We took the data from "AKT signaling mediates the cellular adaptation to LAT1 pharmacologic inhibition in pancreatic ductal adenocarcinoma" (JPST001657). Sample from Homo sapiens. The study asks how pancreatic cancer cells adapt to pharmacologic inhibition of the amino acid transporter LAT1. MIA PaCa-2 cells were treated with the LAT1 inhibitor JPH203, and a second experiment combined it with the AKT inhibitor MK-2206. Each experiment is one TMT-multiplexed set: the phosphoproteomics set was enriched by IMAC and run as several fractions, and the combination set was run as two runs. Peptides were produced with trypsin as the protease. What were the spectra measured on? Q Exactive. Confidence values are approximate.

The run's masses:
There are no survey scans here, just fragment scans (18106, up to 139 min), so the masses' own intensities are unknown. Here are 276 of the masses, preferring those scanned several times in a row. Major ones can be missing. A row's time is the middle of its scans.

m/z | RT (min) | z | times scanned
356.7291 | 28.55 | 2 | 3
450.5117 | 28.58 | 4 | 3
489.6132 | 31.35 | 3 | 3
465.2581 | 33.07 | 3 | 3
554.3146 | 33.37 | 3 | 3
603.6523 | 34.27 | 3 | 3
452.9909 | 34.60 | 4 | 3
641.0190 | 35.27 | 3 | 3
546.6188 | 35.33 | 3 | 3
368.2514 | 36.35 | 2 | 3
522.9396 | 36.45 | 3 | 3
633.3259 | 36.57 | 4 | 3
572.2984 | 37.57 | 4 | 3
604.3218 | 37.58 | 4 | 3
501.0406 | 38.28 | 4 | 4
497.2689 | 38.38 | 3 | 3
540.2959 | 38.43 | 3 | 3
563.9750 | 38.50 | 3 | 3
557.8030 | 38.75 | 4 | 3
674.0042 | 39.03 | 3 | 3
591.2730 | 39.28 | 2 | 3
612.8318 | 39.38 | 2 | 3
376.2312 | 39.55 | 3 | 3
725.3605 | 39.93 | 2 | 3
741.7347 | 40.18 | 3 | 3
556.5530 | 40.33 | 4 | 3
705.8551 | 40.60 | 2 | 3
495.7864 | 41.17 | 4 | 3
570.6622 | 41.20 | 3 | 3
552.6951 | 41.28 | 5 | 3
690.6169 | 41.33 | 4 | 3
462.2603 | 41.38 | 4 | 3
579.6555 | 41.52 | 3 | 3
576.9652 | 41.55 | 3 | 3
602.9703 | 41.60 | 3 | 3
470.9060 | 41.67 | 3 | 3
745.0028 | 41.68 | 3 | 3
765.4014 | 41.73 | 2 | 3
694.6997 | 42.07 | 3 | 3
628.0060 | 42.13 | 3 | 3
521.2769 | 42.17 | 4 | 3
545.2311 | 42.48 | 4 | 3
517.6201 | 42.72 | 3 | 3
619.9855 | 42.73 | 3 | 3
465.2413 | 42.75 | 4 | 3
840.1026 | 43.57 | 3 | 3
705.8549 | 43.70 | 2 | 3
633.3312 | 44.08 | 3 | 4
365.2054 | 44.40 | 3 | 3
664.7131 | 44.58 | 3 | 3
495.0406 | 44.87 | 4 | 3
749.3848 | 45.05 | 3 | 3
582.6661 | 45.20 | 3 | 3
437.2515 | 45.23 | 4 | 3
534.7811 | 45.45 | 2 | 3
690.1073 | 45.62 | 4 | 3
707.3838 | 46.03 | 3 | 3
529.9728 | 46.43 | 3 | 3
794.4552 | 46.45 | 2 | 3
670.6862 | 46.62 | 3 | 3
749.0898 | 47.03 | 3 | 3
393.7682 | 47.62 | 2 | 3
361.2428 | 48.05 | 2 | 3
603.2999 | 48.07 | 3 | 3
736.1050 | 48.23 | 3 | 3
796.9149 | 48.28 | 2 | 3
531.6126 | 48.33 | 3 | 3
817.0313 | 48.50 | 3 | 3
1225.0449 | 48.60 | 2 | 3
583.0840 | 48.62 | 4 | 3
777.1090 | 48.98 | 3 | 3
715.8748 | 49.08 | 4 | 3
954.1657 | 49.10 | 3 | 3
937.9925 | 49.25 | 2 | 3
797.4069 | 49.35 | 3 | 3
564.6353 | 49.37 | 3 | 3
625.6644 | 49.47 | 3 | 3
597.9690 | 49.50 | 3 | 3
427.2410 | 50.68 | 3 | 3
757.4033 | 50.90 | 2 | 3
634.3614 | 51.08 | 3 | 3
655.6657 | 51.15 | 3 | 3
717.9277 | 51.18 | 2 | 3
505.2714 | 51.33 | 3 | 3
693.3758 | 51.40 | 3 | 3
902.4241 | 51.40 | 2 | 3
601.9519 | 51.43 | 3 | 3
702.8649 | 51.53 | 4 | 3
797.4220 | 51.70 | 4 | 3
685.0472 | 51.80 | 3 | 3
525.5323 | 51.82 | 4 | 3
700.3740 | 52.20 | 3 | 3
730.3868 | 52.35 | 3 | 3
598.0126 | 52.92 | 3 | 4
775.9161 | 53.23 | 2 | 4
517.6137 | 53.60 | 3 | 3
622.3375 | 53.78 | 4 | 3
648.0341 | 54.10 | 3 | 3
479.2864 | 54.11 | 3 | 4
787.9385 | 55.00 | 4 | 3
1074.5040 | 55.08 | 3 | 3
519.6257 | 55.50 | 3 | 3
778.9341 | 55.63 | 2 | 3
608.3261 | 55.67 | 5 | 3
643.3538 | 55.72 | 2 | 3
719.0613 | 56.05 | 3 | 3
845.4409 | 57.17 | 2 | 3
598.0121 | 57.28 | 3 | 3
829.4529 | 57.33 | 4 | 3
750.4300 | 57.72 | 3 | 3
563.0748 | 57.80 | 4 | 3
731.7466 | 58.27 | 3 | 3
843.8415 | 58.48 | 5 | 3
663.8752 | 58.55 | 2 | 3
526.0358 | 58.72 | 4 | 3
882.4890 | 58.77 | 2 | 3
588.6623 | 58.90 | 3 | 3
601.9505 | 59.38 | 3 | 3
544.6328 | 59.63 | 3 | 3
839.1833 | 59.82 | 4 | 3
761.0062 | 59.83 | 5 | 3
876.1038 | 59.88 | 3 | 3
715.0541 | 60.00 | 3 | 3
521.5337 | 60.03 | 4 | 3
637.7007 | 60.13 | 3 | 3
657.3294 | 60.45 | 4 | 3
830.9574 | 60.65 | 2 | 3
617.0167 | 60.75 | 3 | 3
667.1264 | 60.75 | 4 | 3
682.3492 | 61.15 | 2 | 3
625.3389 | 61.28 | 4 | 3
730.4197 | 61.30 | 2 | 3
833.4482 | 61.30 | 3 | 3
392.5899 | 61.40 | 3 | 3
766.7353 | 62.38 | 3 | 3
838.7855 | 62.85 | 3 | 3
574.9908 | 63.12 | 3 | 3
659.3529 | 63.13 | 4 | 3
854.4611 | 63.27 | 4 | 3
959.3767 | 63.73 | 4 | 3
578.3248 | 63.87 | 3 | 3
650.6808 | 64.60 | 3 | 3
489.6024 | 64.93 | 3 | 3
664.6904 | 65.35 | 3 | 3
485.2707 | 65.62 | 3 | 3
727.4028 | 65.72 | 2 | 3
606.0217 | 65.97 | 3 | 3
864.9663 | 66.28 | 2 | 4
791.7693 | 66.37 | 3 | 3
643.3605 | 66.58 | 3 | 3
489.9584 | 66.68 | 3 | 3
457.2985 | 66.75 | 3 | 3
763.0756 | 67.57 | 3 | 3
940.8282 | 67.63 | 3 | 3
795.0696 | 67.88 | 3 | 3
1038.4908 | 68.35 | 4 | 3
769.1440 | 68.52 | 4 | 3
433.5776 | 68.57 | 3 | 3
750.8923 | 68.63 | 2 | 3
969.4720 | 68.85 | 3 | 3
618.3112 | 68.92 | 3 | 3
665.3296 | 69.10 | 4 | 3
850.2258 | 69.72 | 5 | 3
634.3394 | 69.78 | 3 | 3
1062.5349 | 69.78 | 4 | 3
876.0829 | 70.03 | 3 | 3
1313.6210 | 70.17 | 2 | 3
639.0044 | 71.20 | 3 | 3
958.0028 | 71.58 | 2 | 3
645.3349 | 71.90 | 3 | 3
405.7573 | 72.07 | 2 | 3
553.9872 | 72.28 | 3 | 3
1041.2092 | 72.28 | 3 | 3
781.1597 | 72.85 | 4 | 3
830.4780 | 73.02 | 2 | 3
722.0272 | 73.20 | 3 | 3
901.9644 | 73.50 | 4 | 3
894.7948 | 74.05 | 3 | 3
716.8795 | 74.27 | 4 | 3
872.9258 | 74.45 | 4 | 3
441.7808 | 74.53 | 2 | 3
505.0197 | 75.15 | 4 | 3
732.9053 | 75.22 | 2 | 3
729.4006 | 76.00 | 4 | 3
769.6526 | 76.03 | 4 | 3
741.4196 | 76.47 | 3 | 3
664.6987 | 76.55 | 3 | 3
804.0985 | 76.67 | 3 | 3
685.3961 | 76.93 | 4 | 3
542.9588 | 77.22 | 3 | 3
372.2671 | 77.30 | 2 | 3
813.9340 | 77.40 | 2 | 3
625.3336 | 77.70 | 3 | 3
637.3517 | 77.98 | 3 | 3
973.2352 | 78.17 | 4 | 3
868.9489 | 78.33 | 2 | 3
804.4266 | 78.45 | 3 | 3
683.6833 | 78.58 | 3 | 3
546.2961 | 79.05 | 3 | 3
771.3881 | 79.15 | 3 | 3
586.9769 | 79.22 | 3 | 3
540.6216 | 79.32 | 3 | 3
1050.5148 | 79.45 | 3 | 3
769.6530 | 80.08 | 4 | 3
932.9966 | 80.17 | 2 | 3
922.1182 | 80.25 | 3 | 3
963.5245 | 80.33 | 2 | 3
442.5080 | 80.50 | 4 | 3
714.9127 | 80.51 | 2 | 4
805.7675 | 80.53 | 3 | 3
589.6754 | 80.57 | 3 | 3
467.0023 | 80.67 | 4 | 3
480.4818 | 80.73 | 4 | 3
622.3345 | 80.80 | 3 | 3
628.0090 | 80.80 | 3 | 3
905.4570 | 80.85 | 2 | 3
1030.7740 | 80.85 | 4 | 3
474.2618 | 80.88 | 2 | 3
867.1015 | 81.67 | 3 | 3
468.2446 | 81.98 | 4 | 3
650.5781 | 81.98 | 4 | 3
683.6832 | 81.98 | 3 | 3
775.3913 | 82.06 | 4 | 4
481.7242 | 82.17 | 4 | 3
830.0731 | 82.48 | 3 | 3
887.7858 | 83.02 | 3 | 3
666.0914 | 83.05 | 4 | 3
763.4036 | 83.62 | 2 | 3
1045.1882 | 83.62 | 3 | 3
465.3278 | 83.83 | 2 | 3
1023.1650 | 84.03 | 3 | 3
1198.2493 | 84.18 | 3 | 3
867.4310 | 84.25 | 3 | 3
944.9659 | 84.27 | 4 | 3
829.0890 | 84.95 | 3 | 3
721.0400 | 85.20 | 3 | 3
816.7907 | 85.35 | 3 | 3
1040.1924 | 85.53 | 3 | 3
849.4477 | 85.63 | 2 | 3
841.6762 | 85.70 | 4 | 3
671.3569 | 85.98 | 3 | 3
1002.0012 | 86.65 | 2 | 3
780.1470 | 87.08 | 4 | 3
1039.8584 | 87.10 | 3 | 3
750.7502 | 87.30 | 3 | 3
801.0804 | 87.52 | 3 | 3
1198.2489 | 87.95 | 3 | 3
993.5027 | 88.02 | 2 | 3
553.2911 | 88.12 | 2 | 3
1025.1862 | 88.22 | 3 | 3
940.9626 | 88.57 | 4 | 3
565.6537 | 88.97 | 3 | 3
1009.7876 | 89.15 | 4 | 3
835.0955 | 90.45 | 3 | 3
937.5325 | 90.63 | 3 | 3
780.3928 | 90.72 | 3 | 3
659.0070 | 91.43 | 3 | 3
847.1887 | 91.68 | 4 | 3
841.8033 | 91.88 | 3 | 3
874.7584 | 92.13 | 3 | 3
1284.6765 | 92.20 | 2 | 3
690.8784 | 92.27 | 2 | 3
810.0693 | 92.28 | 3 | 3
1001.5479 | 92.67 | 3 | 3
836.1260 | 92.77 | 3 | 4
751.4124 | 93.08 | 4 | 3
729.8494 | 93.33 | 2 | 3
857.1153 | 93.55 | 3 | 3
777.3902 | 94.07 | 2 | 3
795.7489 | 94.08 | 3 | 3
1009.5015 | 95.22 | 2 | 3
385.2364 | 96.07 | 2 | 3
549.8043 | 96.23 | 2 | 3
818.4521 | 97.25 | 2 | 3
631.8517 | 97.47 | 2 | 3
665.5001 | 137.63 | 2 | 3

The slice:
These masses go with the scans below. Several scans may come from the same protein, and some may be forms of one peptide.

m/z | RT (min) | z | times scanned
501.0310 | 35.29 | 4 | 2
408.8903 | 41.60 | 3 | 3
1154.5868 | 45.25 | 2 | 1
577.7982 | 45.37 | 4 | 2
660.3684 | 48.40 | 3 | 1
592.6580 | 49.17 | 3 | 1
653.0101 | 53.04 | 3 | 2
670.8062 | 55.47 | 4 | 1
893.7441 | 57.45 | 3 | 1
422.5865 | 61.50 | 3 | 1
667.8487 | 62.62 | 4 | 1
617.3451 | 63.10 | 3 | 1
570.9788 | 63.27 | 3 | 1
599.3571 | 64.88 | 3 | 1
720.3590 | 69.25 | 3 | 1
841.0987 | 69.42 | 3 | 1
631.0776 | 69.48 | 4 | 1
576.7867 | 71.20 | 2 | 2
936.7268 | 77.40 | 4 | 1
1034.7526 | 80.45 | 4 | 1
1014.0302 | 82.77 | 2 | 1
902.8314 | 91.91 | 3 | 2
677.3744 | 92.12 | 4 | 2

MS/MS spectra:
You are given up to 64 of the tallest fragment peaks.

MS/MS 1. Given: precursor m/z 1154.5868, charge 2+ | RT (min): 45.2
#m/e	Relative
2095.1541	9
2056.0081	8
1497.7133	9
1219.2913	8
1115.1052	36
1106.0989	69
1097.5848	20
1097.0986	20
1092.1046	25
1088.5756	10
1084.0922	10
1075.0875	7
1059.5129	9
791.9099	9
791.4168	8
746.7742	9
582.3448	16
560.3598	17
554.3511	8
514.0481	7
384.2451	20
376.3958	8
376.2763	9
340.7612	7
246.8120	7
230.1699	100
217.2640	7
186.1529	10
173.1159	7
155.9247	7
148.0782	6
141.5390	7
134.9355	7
What each peak is: 376.28 is y(1)+, 560.36 is y(3)+, 384.25 is b(2)+, 582.34 is b(4)+, 791.42 is b(15)++, 554.35 is a(4)+, 230.17 is cleaved tag
Sequence: (tmt)-PGPTPSGTNVGSSGRS(ph)PSK(tmt) (prob. 0.75); alternatively other (prob. 0.25)

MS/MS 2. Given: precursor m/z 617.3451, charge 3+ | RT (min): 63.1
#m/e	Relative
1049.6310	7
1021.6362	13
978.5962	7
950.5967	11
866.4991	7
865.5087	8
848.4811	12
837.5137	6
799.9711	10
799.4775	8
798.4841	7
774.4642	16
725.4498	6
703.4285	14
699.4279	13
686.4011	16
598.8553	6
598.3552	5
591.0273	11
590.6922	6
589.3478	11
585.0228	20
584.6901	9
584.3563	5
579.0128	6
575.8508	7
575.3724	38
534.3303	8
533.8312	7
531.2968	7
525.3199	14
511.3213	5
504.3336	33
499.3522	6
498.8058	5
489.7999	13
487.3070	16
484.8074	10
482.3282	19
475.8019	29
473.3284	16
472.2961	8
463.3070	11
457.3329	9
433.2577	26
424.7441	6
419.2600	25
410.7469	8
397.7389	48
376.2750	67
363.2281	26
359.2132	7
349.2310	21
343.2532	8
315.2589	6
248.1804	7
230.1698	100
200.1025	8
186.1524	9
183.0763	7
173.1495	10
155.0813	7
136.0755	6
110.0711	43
What each peak is: 376.28 is y(1)+, 504.33 is y(2)+, 575.37 is y(3)+, 703.43 is y(4)+, 774.46 is y(5)+, 343.25 is b(1)+, 499.35 is b(2)+, 725.45 is b(4)+, 363.23 is b(4)++, 487.31 is y(2)-NH3+, 686.40 is y(4)-NH3+, 482.33 is b(2)-NH3+, 397.74 is b(5)-H3PO4++, 865.51 is b(6)-H3PO4+, 433.26 is b(6)-H3PO4++, 978.60 is b(7)-H3PO4+, 489.80 is b(7)-H3PO4++, 1049.63 is b(8)-H3PO4+, 525.32 is b(8)-H3PO4++, 589.35 is b(9)-H3PO4++, 315.26 is a(1)+, 584.69 is p-H3PO4+++, 200.10 is int(AQ), 230.17 is cleaved tag
Sequence: (tmt)-LRPES(ph)ALAQAQK(tmt) (prob. 0.90)

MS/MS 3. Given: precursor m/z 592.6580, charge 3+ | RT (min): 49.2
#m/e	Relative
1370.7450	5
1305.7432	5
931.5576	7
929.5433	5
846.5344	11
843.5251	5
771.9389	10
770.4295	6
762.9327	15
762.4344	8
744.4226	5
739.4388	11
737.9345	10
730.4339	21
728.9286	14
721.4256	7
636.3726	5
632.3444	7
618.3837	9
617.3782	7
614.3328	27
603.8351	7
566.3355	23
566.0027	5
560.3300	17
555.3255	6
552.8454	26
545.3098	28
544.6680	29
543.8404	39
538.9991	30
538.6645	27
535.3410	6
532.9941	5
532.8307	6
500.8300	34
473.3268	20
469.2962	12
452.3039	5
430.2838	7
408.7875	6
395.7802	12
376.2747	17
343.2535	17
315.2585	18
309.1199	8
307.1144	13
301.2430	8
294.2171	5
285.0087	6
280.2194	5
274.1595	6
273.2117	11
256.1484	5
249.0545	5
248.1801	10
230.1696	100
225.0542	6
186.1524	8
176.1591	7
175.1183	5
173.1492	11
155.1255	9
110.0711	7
What each peak is: 376.27 is y(1)+, 532.83 is y(5)++, 343.25 is b(1)+, 430.28 is b(2)+, 545.31 is b(3)+, 500.83 is y(5)-CH4SO++, 614.33 is b(4)-H3PO4+, 315.26 is a(1)+, 230.17 is cleaved tag
Sequence: (tmt)-LSDS(ph)PSM(ox)K(tmt)K(tmt) (prob. 0.75); alternatively (tmt)-LSDSPS(ph)M(ox)K(tmt)K(tmt) (prob. 0.15)

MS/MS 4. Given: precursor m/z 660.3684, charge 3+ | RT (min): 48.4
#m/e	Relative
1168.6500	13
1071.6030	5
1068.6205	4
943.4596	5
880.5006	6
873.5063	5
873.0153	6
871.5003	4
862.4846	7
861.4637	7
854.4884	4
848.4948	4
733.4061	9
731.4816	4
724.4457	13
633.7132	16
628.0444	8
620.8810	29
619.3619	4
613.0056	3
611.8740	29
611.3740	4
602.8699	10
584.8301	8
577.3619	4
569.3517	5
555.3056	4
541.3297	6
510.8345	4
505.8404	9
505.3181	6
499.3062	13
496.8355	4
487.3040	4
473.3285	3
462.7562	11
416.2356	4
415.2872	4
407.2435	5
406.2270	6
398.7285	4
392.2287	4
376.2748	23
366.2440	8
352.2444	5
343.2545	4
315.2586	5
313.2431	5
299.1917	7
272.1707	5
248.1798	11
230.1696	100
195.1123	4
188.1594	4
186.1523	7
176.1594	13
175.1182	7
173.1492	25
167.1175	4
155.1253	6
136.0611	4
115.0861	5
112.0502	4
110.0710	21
What each peak is: 376.27 is y(1)+, 505.32 is y(2)+, 619.36 is y(3)+, 733.41 is y(4)+, 861.46 is y(5)+, 1071.60 is y(7)+, 1168.65 is y(8)+, 584.83 is y(8)++, 406.23 is b(3)++, 487.30 is y(2)-H2O+, 510.83 is b(6)-H3PO4++, 230.17 is cleaved tag
Sequence: (tmt)-S(ph)GK(tmt)PPLQNNEK(tmt) (prob. 0.99)

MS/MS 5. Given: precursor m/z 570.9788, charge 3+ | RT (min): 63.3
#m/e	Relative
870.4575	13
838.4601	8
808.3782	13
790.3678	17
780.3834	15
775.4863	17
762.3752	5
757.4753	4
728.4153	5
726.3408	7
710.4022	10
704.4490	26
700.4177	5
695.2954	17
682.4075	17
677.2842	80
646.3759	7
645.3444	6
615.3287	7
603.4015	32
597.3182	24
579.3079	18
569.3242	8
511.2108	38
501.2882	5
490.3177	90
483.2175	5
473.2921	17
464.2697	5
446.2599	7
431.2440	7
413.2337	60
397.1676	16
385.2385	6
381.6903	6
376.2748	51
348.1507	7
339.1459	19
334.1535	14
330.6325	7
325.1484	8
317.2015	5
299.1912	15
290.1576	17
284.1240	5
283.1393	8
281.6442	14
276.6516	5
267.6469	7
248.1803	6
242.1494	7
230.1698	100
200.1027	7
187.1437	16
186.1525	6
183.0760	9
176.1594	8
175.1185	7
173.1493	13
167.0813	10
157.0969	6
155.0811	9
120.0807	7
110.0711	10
What each peak is: 376.27 is y(1)+, 490.32 is y(2)+, 603.40 is y(3)+, 704.45 is y(4)+, 775.49 is y(5)+, 397.17 is b(1)+, 511.21 is b(2)+, 695.30 is b(4)+, 808.38 is b(5)+, 473.29 is y(2)-NH3+, 757.48 is y(5)-H2O+, 413.23 is b(2)-H3PO4+, 597.32 is b(4)-H3PO4+, 677.28 is b(4)-H2O+, 710.40 is b(5)-H3PO4+, 790.37 is b(5)-H2O+, 838.46 is b(6)-H3PO4+, 483.22 is a(2)+, 780.38 is a(5)+, 200.10 is int(QA), 242.15 is int(IQ), 230.17 is cleaved tag
Sequence: (tmt)-S(ph)NPSIQATLNK(tmt) (prob. 0.99)

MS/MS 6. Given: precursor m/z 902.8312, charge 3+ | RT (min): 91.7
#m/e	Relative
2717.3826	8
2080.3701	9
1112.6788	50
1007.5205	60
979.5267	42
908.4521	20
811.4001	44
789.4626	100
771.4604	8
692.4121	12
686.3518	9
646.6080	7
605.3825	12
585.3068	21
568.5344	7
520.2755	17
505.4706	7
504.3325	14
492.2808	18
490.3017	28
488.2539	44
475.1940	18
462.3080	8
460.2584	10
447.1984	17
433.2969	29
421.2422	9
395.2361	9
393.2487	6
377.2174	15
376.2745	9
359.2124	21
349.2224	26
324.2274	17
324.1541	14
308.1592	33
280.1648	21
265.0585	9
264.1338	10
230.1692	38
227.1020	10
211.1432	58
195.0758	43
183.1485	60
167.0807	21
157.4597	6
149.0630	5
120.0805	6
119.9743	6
What each peak is: 376.27 is y(1)+, 433.30 is y(2)+, 504.33 is y(3)+, 605.38 is y(4)+, 692.41 is y(5)+, 789.46 is y(6)+, 395.24 is y(6)++, 1112.68 is y(9)+, 359.21 is b(1)+, 488.25 is b(2)+, 585.31 is b(3)+, 811.40 is b(5)+, 908.45 is b(6)+, 1007.52 is b(7)+, 771.46 is y(6)-H2O+, 460.26 is a(2)+, 979.53 is a(7)+, 183.15 is int(PI-CO), 211.14 is int(PI), 227.10 is int(EP), 265.06 is int(PS(ph)), 324.15 is int(EPP), 324.23 is int(PII), 475.19 is int(PS(ph)PI), 520.28 is int(PPEPV), 230.17 is cleaved tag
Sequence: (tmt)-EEPPEPVPS(ph)PIIPILPSTAGK(tmt) (prob. 0.99)

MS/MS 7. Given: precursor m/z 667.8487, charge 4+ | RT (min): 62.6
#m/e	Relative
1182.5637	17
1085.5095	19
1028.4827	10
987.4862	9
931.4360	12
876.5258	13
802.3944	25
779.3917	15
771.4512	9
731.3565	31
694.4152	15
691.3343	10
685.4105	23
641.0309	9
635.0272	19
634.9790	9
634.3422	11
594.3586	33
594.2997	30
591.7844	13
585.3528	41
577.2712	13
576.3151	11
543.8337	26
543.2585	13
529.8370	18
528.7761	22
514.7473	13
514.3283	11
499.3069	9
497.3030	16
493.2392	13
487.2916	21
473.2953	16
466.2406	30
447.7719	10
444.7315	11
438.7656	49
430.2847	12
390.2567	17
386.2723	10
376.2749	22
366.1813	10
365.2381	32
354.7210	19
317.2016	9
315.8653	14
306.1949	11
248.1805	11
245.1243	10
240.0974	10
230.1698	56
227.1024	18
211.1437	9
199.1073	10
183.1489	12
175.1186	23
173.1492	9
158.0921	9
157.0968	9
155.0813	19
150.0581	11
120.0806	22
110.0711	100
What each peak is: 175.12 is y(1)+, 466.24 is y(4)+, 594.30 is y(5)+, 731.36 is y(6)+, 366.18 is y(6)++, 802.39 is y(7)+, 931.44 is y(8)+, 1028.48 is y(9)+, 514.75 is y(9)++, 1085.51 is y(10)+, 543.26 is y(10)++, 1182.56 is y(11)+, 591.78 is y(11)++, 386.27 is b(1)+, 514.33 is b(2)+, 306.19 is b(3)++, 354.72 is b(4)++, 158.09 is y(1)-NH3+, 245.12 is y(2)-NH3+, 577.27 is y(5)-NH3+, 497.30 is b(2)-NH3+, 594.36 is b(3)-NH3+, 876.53 is b(6)-H3PO4+, 438.77 is b(6)-H3PO4++, 487.29 is b(7)-H3PO4++, 543.83 is b(8)-H3PO4++, 634.34 is b(9)-H2O++, 694.42 is b(11)-H3PO4++, 771.45 is b(13)-H3PO4++, 155.08 is int(PG), 183.15 is int(PL-CO), 199.11 is int(PE-CO), 211.14 is int(PL), 227.10 is int(PE), 110.07 is immonium H, 120.08 is immonium F, 230.17 is cleaved tag
Sequence: (tmt)-RQPPVS(ph)PLTLSPGPEAHQGFSR picked at isotope +1 (prob. 0.99)

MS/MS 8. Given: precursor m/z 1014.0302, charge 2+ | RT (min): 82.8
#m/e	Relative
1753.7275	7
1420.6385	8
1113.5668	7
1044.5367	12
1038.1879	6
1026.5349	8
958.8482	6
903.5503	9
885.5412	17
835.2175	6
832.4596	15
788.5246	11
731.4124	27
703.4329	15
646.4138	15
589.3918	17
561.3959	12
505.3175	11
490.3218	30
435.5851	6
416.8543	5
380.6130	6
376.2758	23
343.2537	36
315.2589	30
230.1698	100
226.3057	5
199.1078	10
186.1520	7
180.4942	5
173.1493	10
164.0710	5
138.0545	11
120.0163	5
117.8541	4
What each peak is: 376.28 is y(1)+, 505.32 is y(2)+, 731.41 is y(4)+, 832.46 is y(5)+, 1044.54 is y(7)+, 343.25 is b(1)+, 490.32 is b(2)+, 589.39 is b(3)+, 646.41 is b(4)+, 703.43 is b(5)+, 1026.53 is y(7)-H2O+, 1113.57 is y(8)-H3PO4+, 885.54 is b(7)-H3PO4+, 315.26 is a(1)+, 561.40 is a(3)+, 199.11 is int(TP), 230.17 is cleaved tag
Sequence: (tmt)-IFVGGLS(ph)PDTPEEK(tmt) (prob. 0.99)

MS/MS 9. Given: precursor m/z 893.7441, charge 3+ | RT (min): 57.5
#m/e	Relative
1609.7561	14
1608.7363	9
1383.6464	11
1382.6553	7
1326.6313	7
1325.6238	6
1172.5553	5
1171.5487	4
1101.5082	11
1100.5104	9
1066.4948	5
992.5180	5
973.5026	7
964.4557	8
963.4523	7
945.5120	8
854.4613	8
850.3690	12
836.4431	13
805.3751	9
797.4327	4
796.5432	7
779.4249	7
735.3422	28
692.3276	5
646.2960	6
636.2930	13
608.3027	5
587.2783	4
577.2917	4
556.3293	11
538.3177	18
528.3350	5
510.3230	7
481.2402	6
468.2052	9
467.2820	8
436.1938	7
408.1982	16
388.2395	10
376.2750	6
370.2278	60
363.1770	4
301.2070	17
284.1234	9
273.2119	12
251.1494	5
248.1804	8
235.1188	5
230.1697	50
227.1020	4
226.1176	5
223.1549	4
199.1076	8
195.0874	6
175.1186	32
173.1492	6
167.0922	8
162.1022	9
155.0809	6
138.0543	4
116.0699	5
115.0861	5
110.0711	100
What each peak is: 175.12 is y(1)+, 735.34 is y(6)+, 850.37 is y(7)+, 963.45 is y(8)+, 1100.51 is y(9)+, 1171.55 is y(10)+, 1325.62 is y(12)+, 1382.66 is y(13)+, 1608.74 is y(15)+, 301.21 is b(1)+, 468.21 is b(2)+, 636.29 is b(4)+, 587.28 is y(5)-NH3+, 370.23 is b(2)-H3PO4+, 467.28 is b(3)-H3PO4+, 538.32 is b(4)-H3PO4+, 779.42 is b(7)-H3PO4+, 836.44 is b(8)-H3PO4+, 973.50 is b(9)-H3PO4+, 273.21 is a(1)+, 608.30 is a(4)+, 155.08 is int(PG), 167.09 is int(GH-CO), 195.09 is int(GH), 199.11 is int(PE-CO), 223.15 is int(HL-CO), 226.12 is int(APG), 227.10 is int(PE), 235.12 is int(HP), 251.15 is int(HL), 284.12 is int(PEG), 363.18 is int(PGAH), 436.19 is int(PGSGH), 110.07 is immonium H, 230.17 is cleaved tag, 964.46 is y(8)+ isotope, 1101.51 is y(9)+ isotope, 1172.56 is y(10)+ isotope, 1326.63 is y(12)+ isotope
Sequence: (tmt)-AS(ph)PAPGSGHPEGPGAHLDMNSLDR (prob. 0.99)

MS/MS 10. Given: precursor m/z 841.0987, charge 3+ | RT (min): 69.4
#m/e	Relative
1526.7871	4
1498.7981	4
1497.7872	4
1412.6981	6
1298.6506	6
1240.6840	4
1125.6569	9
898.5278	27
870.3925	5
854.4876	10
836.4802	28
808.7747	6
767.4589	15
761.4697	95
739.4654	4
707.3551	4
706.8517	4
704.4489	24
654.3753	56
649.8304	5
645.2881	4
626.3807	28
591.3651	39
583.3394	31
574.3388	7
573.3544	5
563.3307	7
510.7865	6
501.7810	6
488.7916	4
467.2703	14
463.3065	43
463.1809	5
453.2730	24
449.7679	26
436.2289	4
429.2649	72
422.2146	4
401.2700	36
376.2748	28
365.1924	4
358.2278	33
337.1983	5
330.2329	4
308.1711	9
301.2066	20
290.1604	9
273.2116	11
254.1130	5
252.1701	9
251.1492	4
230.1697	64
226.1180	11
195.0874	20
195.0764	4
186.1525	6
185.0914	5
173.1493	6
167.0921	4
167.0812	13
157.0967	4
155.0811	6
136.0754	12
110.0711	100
What each peak is: 376.27 is y(1)+, 463.31 is y(2)+, 591.37 is y(3)+, 704.45 is y(4)+, 761.47 is y(5)+, 898.53 is y(6)+, 449.77 is y(6)++, 1125.66 is y(9)+, 563.33 is y(9)++, 1240.68 is y(10)+, 301.21 is b(1)+, 358.23 is b(2)+, 429.26 is b(3)+, 583.34 is b(5)+, 654.38 is b(6)+, 767.46 is b(7)+, 573.35 is y(3)-H2O+, 574.34 is y(3)-NH3+, 836.48 is b(8)-H3PO4+, 1298.65 is b(12)-H3PO4+, 1412.70 is b(14)-H3PO4+, 273.21 is a(1)+, 330.23 is a(2)+, 401.27 is a(3)+, 626.38 is a(6)+, 739.47 is a(7)+, 155.08 is int(PG), 157.10 is int(PS-CO), 167.08 is int(PS-H2O), 167.09 is int(HG-CO), 185.09 is int(PS), 195.09 is int(HG), 226.12 is int(GAP), 251.15 is int(LH), 308.17 is int(GLH), 365.19 is int(GGLH), 436.23 is int(HGLQ), 463.18 is int(PSYD), 110.07 is immonium H, 136.08 is immonium Y, 230.17 is cleaved tag
Sequence: (tmt)-AGAPGALS(ph)PSYDGGLHGLQSK(tmt) (prob. 0.70); alternatively (tmt)-AGAPGALSPS(ph)YDGGLHGLQSK(tmt) (prob. 0.30)

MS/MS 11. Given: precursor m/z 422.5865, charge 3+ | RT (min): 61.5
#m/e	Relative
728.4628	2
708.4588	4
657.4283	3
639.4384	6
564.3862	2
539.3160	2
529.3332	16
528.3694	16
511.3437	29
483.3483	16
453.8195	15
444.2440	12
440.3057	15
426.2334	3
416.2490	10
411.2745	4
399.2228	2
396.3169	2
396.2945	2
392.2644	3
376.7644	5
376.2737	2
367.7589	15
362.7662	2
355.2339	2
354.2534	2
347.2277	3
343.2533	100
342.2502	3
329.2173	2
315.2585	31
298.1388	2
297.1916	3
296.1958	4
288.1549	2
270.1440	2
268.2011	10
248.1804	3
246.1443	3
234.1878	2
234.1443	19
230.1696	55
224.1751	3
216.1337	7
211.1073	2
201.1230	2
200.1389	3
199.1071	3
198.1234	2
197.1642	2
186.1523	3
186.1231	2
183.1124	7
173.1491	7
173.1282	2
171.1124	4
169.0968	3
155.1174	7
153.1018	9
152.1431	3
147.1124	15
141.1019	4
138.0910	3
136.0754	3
What each peak is: no ion series assigned
Sequence: unassigned

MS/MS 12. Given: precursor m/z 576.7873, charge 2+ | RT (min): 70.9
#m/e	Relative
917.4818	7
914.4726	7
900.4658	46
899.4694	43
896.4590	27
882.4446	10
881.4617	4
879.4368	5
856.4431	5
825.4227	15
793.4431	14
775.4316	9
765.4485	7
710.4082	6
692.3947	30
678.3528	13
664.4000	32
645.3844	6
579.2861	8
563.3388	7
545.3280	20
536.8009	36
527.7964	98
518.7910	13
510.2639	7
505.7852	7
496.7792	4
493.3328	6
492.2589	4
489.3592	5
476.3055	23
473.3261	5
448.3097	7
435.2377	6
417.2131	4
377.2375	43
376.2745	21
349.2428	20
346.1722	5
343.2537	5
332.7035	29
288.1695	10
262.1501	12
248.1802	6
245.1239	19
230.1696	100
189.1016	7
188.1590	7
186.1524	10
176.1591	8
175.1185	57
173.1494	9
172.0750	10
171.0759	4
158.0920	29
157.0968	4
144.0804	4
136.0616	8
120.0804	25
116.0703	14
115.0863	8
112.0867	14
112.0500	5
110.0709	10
What each peak is: 175.12 is y(1)+, 262.15 is y(2)+, 510.26 is y(4)+, 377.24 is b(1)+, 476.31 is b(2)+, 158.09 is y(1)-NH3+, 245.12 is y(2)-NH3+, 346.17 is y(3)-NH3+, 492.26 is y(4)-H2O+, 579.29 is y(5)-H3PO4+, 678.35 is y(6)-H3PO4+, 545.33 is b(3)-H3PO4+, 692.39 is b(4)-H3PO4+, 793.44 is b(5)-H3PO4+, 349.24 is a(1)+, 448.31 is a(2)+, 527.80 is p-H3PO4++, 112.09 is immonium R-NH3, 120.08 is immonium F, 230.17 is cleaved tag
Sequence: (tmt)-FVS(ph)FTSR (prob. 0.80); alternatively (tmt)-FVSFT(ph)SR (prob. 0.20)

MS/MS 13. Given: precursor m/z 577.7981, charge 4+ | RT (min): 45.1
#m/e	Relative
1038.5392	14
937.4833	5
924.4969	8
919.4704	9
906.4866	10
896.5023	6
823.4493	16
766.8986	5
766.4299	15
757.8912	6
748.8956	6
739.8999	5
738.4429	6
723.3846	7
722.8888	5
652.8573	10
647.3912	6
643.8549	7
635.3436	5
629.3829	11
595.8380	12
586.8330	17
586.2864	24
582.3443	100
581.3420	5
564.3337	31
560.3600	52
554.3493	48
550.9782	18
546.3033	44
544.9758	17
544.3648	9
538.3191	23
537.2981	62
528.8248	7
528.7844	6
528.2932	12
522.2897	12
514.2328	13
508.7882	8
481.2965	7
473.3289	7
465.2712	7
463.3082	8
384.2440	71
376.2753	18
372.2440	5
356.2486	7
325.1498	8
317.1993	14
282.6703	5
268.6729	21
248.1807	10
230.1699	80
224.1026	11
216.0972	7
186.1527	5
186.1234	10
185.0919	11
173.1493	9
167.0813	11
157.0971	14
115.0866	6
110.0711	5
What each peak is: 376.28 is y(1)+, 463.31 is y(2)+, 560.36 is y(3)+, 647.39 is y(4)+, 586.29 is y(9)++, 384.24 is b(2)+, 481.30 is b(3)+, 582.34 is b(4)+, 766.43 is b(6)+, 823.45 is b(7)+, 924.50 is b(8)+, 1038.54 is b(9)+, 629.38 is y(4)-H2O+, 465.27 is y(7)-H3PO4++, 508.79 is y(8)-H3PO4++, 537.30 is y(9)-H3PO4++, 586.83 is y(10)-H3PO4++, 643.85 is y(11)-H3PO4++, 722.89 is y(13)-H3PO4++, 564.33 is b(4)-H2O+, 906.49 is b(8)-H2O+, 356.25 is a(2)+, 554.35 is a(4)+, 896.50 is a(8)+, 157.10 is int(VG), 167.08 is int(PS-H2O), 185.09 is int(PS), 216.10 is int(TN), 230.17 is cleaved tag, 723.38 is y(13)-H3PO4++ isotope
Sequence: (tmt)-PGPTPSGTNVGSS(ph)GRSPSK(tmt) (prob. 0.45); alternatively (tmt)-PGPTPSGTNVGSSGRS(ph)PSK(tmt) (prob. 0.40); alternatively (tmt)-PGPTPSGTNVGS(ph)SGRSPSK(tmt) (prob. 0.10)

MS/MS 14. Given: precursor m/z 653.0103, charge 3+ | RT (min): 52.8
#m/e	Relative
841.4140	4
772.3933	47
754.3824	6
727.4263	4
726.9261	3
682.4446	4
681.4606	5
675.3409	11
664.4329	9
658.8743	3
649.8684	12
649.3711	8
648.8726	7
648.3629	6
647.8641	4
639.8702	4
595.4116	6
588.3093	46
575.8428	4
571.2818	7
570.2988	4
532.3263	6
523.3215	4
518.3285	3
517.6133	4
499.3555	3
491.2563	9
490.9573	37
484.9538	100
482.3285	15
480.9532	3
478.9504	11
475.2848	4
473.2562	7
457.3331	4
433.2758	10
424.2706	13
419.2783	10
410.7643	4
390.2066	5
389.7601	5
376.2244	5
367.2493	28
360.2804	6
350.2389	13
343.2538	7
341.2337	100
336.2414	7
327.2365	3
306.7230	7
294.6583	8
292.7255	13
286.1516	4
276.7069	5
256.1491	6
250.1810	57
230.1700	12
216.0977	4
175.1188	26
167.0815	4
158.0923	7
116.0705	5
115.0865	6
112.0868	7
What each peak is: no ion series assigned
Sequence: no reliable match

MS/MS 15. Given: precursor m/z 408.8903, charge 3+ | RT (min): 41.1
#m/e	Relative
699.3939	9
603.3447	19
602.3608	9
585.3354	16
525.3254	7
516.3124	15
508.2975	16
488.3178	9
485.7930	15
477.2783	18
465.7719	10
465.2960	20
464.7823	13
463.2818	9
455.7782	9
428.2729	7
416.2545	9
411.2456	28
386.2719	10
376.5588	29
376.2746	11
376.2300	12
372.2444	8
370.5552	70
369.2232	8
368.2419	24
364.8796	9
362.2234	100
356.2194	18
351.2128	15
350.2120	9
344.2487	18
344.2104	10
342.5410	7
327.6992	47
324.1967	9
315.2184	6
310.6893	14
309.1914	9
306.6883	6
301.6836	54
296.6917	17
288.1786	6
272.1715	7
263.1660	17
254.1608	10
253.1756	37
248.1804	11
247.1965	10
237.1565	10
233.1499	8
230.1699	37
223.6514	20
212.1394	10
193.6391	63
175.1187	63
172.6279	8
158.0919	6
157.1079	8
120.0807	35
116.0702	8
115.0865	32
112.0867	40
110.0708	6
What each peak is: 175.12 is y(1)+, 428.27 is y(3)+, 525.33 is y(4)+, 263.17 is y(4)++, 386.27 is b(1)+, 193.64 is b(1)++, 157.11 is y(1)-H2O+, 158.09 is y(1)-NH3+, 411.25 is y(3)-NH3+, 508.30 is y(4)-NH3+, 516.31 is b(2)-NH3+, 602.36 is b(3)-H3PO4+, 301.68 is b(3)-H3PO4++, 350.21 is b(4)-H3PO4++, 376.23 is p-H3PO4+++, 351.21 is int(PPR), 112.09 is immonium R-NH3, 120.08 is immonium F, 230.17 is cleaved tag
Sequence: (tmt)-RFS(ph)PPRR (prob. 0.98)

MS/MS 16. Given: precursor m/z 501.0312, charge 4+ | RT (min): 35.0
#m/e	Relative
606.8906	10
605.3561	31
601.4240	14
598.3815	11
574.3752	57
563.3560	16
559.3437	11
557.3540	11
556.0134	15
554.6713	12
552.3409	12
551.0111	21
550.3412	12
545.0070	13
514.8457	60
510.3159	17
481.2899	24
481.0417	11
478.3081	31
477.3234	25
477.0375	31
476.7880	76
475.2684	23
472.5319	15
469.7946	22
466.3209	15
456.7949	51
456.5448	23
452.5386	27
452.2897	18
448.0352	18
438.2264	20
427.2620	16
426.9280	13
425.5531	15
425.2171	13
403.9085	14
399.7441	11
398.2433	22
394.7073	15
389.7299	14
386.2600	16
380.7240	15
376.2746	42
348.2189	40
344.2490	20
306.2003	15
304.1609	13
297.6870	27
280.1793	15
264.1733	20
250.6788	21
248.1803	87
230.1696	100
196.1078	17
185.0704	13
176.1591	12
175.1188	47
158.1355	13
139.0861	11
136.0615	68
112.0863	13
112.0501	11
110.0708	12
What each peak is: 376.27 is y(1)+, 477.32 is y(2)+, 574.38 is y(3)+, 466.32 is y(4)++, 514.85 is y(5)++, 557.35 is y(3)-NH3+, 306.20 is b(3)-H3PO4++, 394.71 is b(4)-H2O++, 438.23 is b(5)-H3PO4++, 112.09 is immonium R-NH3, 230.17 is cleaved tag
Sequence: (tmt)-RRS(ph)PS(ph)PK(tmt)PTK(tmt) (prob. 0.99)

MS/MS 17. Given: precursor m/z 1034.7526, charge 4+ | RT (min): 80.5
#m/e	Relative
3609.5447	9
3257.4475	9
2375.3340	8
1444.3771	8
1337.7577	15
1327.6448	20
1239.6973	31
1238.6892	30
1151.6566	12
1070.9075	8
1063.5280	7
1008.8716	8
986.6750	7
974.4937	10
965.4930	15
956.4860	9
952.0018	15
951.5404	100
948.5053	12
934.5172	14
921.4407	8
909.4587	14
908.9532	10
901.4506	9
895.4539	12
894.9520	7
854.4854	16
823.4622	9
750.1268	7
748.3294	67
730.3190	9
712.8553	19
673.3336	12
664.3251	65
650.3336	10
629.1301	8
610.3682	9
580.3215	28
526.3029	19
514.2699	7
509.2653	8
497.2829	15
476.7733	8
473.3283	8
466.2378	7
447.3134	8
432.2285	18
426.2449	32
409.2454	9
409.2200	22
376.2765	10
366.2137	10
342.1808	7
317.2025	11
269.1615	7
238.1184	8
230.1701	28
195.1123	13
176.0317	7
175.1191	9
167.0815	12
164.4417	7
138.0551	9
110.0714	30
What each peak is: 175.12 is y(1)+, 426.24 is y(4)+, 497.28 is y(5)+, 610.37 is y(6)+, 854.49 is y(8)+, 951.54 is y(9)+, 1151.66 is y(11)+, 1238.69 is y(12)+, 1337.76 is y(13)+, 317.20 is b(1)+, 432.23 is b(2)+, 748.33 is b(5)+, 509.27 is b(7)++, 409.22 is y(4)-NH3+, 934.52 is y(9)-NH3+, 730.32 is b(5)-H2O+, 1327.64 is b(11)-H3PO4+, 664.33 is b(11)-H3PO4++, 712.86 is b(12)-H3PO4++, 908.95 is b(16)-H3PO4++, 965.49 is b(17)-H3PO4++, 195.11 is int(PP), 342.18 is int(PPF), 409.25 is int(PPTL), 526.30 is int(PPFIA), 110.07 is immonium H, 230.17 is cleaved tag, 909.46 is b(16)-H3PO4++ isotope, 1239.70 is y(12)+ isotope
Sequence: (tmt)-SDNSDIRPSGS(ph)PPPPTLPAS(ph)PSNHVSSLPPFIAPPGR picked at isotope +1 (prob. 0.60); alternatively (tmt)-SDNSDIRPSGS(ph)PPPPTLPASPS(ph)NHVSSLPPFIAPPGR picked at isotope +1 (prob. 0.20); alternatively (tmt)-SDNSDIRPS(ph)GSPPPPTLPAS(ph)PSNHVSSLPPFIAPPGR picked at isotope +1 (prob. 0.05); alternatively other (prob. 0.15)

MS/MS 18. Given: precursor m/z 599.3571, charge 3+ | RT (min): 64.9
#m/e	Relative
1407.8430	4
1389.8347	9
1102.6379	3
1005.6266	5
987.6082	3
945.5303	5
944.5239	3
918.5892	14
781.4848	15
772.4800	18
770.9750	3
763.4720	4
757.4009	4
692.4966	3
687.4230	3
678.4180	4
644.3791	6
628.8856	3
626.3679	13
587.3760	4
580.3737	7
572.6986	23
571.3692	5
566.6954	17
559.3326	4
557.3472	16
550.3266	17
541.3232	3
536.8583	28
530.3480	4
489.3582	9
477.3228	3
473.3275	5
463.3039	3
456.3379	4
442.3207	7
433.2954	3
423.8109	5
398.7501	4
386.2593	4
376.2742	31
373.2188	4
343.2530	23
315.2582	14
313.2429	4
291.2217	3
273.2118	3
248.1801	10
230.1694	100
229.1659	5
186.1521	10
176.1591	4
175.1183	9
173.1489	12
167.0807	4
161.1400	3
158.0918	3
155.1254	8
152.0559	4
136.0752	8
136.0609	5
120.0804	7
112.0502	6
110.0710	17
What each peak is: 376.27 is y(1)+, 489.36 is y(2)+, 423.81 is y(3)++, 536.86 is y(5)++, 343.25 is b(1)+, 442.32 is b(2)+, 557.35 is b(3)+, 571.37 is y(6)-H3PO4++, 628.89 is y(7)-H3PO4++, 678.42 is y(8)-H3PO4++, 626.37 is b(4)-H3PO4+, 315.26 is a(1)+, 566.70 is p-H3PO4+++, 230.17 is cleaved tag
Sequence: (tmt)-IVDS(ph)PEK(tmt)LK(tmt) (prob. 0.99)

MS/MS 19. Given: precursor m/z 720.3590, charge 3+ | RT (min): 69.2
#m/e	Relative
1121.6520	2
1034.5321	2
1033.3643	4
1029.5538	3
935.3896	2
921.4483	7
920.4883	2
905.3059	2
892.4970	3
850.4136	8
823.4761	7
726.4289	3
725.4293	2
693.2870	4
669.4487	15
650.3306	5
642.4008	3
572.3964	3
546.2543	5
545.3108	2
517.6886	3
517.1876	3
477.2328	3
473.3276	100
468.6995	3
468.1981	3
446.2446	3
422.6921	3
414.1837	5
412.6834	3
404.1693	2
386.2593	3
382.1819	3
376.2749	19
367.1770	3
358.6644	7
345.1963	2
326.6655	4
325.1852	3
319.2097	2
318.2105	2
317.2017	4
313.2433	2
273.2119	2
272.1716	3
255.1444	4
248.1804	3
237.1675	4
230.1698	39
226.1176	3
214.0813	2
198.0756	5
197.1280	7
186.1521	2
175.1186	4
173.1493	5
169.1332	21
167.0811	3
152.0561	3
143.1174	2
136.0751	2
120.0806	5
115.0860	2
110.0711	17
What each peak is: 376.27 is y(1)+, 473.33 is y(2)+, 237.17 is y(2)++, 572.40 is y(3)+, 669.45 is y(4)+, 317.20 is b(1)+, 477.23 is b(2)+, 905.31 is b(5)+, 1033.36 is b(6)+, 546.25 is b(3)-H3PO4+, 693.29 is b(4)-H3PO4+, 935.39 is b(6)-H3PO4+, 230.17 is cleaved tag
Sequence: (tmt)-SC(cam)S(ph)M(ox)NQLSSGIPVPK(tmt) (prob. 0.99)

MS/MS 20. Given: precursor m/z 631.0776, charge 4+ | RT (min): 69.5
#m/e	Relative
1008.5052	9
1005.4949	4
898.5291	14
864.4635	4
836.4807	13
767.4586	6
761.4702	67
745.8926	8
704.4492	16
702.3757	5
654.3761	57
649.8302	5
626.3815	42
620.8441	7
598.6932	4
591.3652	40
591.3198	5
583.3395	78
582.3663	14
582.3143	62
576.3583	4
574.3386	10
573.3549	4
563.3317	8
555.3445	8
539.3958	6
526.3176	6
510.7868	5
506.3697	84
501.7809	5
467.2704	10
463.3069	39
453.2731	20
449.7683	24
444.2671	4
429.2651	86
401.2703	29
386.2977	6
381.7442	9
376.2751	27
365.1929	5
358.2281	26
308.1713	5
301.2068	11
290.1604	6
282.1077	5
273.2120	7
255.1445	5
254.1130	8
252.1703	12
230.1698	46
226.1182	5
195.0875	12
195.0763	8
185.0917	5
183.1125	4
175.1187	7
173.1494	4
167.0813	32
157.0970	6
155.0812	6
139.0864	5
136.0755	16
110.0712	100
What each peak is: 376.28 is y(1)+, 463.31 is y(2)+, 591.37 is y(3)+, 704.45 is y(4)+, 761.47 is y(5)+, 898.53 is y(6)+, 449.77 is y(6)++, 563.33 is y(9)++, 620.84 is y(10)++, 702.38 is y(11)++, 745.89 is y(12)++, 301.21 is b(1)+, 358.23 is b(2)+, 429.27 is b(3)+, 526.32 is b(4)+, 583.34 is b(5)+, 654.38 is b(6)+, 767.46 is b(7)+, 573.35 is y(3)-H2O+, 574.34 is y(3)-NH3+, 836.48 is b(8)-H3PO4+, 273.21 is a(1)+, 401.27 is a(3)+, 555.34 is a(5)+, 626.38 is a(6)+, 155.08 is int(PG), 157.10 is int(PS-CO), 167.08 is int(PS-H2O), 185.09 is int(PS), 195.09 is int(HG), 226.12 is int(GAP), 308.17 is int(GLH), 365.19 is int(GGLH), 110.07 is immonium H, 136.08 is immonium Y, 230.17 is cleaved tag
Sequence: (tmt)-AGAPGALS(ph)PSYDGGLHGLQSK(tmt) (prob. 0.99)

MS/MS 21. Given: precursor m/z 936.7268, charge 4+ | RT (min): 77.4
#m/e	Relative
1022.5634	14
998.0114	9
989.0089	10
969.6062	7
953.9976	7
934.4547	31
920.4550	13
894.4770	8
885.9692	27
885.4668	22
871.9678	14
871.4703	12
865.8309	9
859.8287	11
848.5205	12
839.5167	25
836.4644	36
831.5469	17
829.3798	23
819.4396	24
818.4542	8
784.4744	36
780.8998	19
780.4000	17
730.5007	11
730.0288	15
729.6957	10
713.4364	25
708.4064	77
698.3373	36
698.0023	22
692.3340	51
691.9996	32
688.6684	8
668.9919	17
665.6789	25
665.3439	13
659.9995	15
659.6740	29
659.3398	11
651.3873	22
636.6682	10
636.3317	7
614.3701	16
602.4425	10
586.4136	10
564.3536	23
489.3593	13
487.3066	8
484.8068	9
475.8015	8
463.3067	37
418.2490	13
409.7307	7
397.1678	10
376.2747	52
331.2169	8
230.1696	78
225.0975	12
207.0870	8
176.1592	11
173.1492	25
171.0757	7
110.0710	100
What each peak is: 376.27 is y(1)+, 463.31 is y(2)+, 564.35 is y(3)+, 651.39 is y(4)+, 708.41 is y(5)+, 836.46 is y(6)+, 1022.56 is y(8)+, 418.25 is b(2)+, 829.38 is b(10)++, 934.45 is b(12)++, 668.99 is b(13)+++, 698.00 is b(14)+++, 818.45 is y(6)-H2O+, 819.44 is y(6)-NH3+, 409.73 is y(6)-H2O++, 780.40 is b(10)-H3PO4++, 885.47 is b(12)-H3PO4++, 954.00 is b(13)-H3PO4++, 207.09 is int(HS-H2O), 225.10 is int(HS), 487.31 is int(K(tmt)E), 110.07 is immonium H, 230.17 is cleaved tag, 698.34 is b(14)+++ isotope, 780.90 is b(10)-H3PO4++ isotope, 885.97 is b(12)-H3PO4++ isotope
Sequence: (tmt)-STQT(ph)AEDK(tmt)EEPLHSIISSTESVQGSTSK(tmt) (prob. 0.70); alternatively (tmt)-S(ph)TQTAEDK(tmt)EEPLHSIISSTESVQGSTSK(tmt) (prob. 0.15); alternatively other (prob. 0.15)

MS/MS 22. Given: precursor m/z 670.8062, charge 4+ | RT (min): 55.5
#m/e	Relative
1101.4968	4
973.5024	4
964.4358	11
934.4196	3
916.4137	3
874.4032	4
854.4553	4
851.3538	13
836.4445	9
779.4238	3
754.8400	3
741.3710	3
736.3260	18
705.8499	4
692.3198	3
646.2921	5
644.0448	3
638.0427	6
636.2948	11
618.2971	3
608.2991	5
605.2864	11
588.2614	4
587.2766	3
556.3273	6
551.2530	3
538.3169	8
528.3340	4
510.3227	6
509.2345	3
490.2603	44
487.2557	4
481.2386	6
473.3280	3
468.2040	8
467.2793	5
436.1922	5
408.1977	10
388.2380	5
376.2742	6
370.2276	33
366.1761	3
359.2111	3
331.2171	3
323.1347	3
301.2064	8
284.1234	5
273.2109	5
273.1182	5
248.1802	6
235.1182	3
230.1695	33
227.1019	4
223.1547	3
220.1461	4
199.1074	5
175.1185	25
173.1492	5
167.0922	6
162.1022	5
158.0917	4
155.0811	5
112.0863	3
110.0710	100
What each peak is: 175.12 is y(1)+, 490.26 is y(4)+, 301.21 is b(1)+, 468.20 is b(2)+, 636.29 is b(4)+, 934.42 is b(8)+, 754.84 is b(14)++, 158.09 is y(1)-NH3+, 273.12 is y(2)-NH3+, 587.28 is y(5)-NH3+, 370.23 is b(2)-H3PO4+, 467.28 is b(3)-H3PO4+, 538.32 is b(4)-H3PO4+, 779.42 is b(7)-H3PO4+, 836.44 is b(8)-H3PO4+, 916.41 is b(8)-H2O+, 973.50 is b(9)-H3PO4+, 487.26 is b(9)-H3PO4++, 705.85 is b(14)-H3PO4++, 741.37 is b(15)-H3PO4++, 273.21 is a(1)+, 608.30 is a(4)+, 155.08 is int(PG), 199.11 is int(PE-CO), 227.10 is int(PE), 235.12 is int(HP), 284.12 is int(PEG), 366.18 is int(HLD), 436.19 is int(PGSGH), 509.23 is int(PEGPGA), 110.07 is immonium H, 112.09 is immonium R-NH3, 230.17 is cleaved tag
Sequence: (tmt)-AS(ph)PAPGSGHPEGPGAHLDMNSLDR picked at isotope +1 (prob. 0.90)

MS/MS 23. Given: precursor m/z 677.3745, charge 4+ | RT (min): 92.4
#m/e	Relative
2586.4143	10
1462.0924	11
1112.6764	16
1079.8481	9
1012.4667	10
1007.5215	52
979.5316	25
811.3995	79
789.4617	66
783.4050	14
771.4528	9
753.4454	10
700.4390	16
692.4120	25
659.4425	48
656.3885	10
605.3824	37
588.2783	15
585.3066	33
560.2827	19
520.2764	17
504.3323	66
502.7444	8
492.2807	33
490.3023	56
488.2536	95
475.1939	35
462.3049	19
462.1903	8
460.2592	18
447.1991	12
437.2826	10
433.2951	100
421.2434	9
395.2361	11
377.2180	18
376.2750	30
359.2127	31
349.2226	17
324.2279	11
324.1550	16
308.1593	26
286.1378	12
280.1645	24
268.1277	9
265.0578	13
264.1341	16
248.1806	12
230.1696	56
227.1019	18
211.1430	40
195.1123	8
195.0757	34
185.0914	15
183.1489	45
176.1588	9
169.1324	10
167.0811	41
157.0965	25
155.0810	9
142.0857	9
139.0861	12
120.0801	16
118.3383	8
Same neutral mass as scan 6, in a different charge state. The peaks in common include that scan's y(1)+, y(2)+, y(3)+, y(4)+, y(5)+, y(6)+, y(6)++ and y(9)+.
What each peak is: 376.28 is y(1)+, 433.30 is y(2)+, 504.33 is y(3)+, 605.38 is y(4)+, 692.41 is y(5)+, 789.46 is y(6)+, 395.24 is y(6)++, 1112.68 is y(9)+, 359.21 is b(1)+, 488.25 is b(2)+, 585.31 is b(3)+, 811.40 is b(5)+, 1007.52 is b(7)+, 771.45 is y(6)-H2O+, 460.26 is a(2)+, 783.41 is a(5)+, 979.53 is a(7)+, 157.10 is int(PS-CO), 167.08 is int(PS-H2O), 183.15 is int(PI-CO), 185.09 is int(PS), 195.11 is int(PP), 211.14 is int(PI), 227.10 is int(EP), 265.06 is int(PS(ph)), 268.13 is int(PST-H2O), 286.14 is int(PST), 324.16 is int(EPP), 324.23 is int(PII), 475.19 is int(PS(ph)PI), 520.28 is int(PPEPV), 588.28 is int(PS(ph)PII), 230.17 is cleaved tag
Sequence: (tmt)-EEPPEPVPS(ph)PIIPILPSTAGK(tmt) (prob. 0.99)

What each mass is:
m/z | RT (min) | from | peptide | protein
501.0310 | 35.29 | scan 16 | (tmt)-RRS(ph)PS(ph)PK(tmt)PTK(tmt) | RNPS1
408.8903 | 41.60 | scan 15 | (tmt)-RFS(ph)PPRR | RNPS1
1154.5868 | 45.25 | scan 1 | (tmt)-PGPTPSGTNVGSSGRS(ph)PSK(tmt) (uncertain) | SEC61B, if the peptide is right
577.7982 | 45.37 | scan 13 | (tmt)-PGPTPSGTNVGSS(ph)GRSPSK(tmt) (site uncertain) | SEC61B
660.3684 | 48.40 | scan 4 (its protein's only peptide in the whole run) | (tmt)-S(ph)GK(tmt)PPLQNNEK(tmt) | ABCD3 (rests on one peptide)
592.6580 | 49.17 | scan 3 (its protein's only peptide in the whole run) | (tmt)-LSDS(ph)PSM(ox)K(tmt)K(tmt) (site uncertain) | POLDIP3 (rests on one peptide)
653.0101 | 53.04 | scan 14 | unlabelled | -
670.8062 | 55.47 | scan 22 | (tmt)-AS(ph)PAPGSGHPEGPGAHLDMNSLDR picked at isotope +1 | TOMM70
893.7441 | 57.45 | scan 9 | (tmt)-AS(ph)PAPGSGHPEGPGAHLDMNSLDR | TOMM70
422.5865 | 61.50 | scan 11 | unlabelled | -
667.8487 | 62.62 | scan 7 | (tmt)-RQPPVS(ph)PLTLSPGPEAHQGFSR picked at isotope +1 | CRTC3
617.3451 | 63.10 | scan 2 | (tmt)-LRPES(ph)ALAQAQK(tmt) | TOMM70
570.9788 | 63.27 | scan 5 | (tmt)-S(ph)NPSIQATLNK(tmt) | CRTC3
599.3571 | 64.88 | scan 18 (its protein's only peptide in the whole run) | (tmt)-IVDS(ph)PEK(tmt)LK(tmt) | NUF2 (rests on one peptide)
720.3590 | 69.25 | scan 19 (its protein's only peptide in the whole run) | (tmt)-SC(cam)S(ph)M(ox)NQLSSGIPVPK(tmt) | STIM2 (rests on one peptide)
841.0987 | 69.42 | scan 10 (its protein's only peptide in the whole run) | (tmt)-AGAPGALS(ph)PSYDGGLHGLQSK(tmt) (site uncertain) | TCF3 (or a close relative) (rests on one peptide)
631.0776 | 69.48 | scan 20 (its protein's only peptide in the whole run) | (tmt)-AGAPGALS(ph)PSYDGGLHGLQSK(tmt) | TCF3 (or a close relative) (rests on one peptide)
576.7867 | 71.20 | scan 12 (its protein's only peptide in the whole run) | (tmt)-FVS(ph)FTSR (site uncertain) | NGEF (rests on one peptide)
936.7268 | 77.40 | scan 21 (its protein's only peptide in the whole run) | (tmt)-STQT(ph)AEDK(tmt)EEPLHSIISSTESVQGSTSK(tmt) (site uncertain) | TRAP1 (rests on one peptide)
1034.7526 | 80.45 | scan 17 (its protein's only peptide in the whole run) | (tmt)-SDNSDIRPSGS(ph)PPPPTLPAS(ph)PSNHVSSLPPFIAPPGR picked at isotope +1 (site uncertain) | KMT2C (rests on one peptide)
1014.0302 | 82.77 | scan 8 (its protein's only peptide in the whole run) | (tmt)-IFVGGLS(ph)PDTPEEK(tmt) | HNRNPD (rests on one peptide)
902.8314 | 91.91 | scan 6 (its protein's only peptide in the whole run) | (tmt)-EEPPEPVPS(ph)PIIPILPSTAGK(tmt) | KMT2C (rests on one peptide)
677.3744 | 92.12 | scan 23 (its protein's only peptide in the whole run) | (tmt)-EEPPEPVPS(ph)PIIPILPSTAGK(tmt) | KMT2C (rests on one peptide)

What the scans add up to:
- Scans 2, 9 and 22: 2 peptides of Mitochondrial import receptor subunit TOM70 (TOMM70, O94826). These scans cover residues 90-113 and 430-441 of its 608 residues.
- Scans 5 and 7: 2 peptides of CREB-regulated transcription coactivator 3 (CRTC3, Q6UUV7). These scans cover residues 329-339 and 386-407 of its 619 residues.
- Scans 6, 17 and 23: 2 peptides of Histone-lysine N-methyltransferase 2C (KMT2C, Q8NEZ4). These scans cover residues 2927-2963 and 4026-4046 of its 4911 residues.
- Scans 15 and 16: 2 peptides of RNA-binding protein with serine-rich domain 1 (RNPS1, Q15287). These scans cover residues 153-162 and 249-255 of its 305 residues.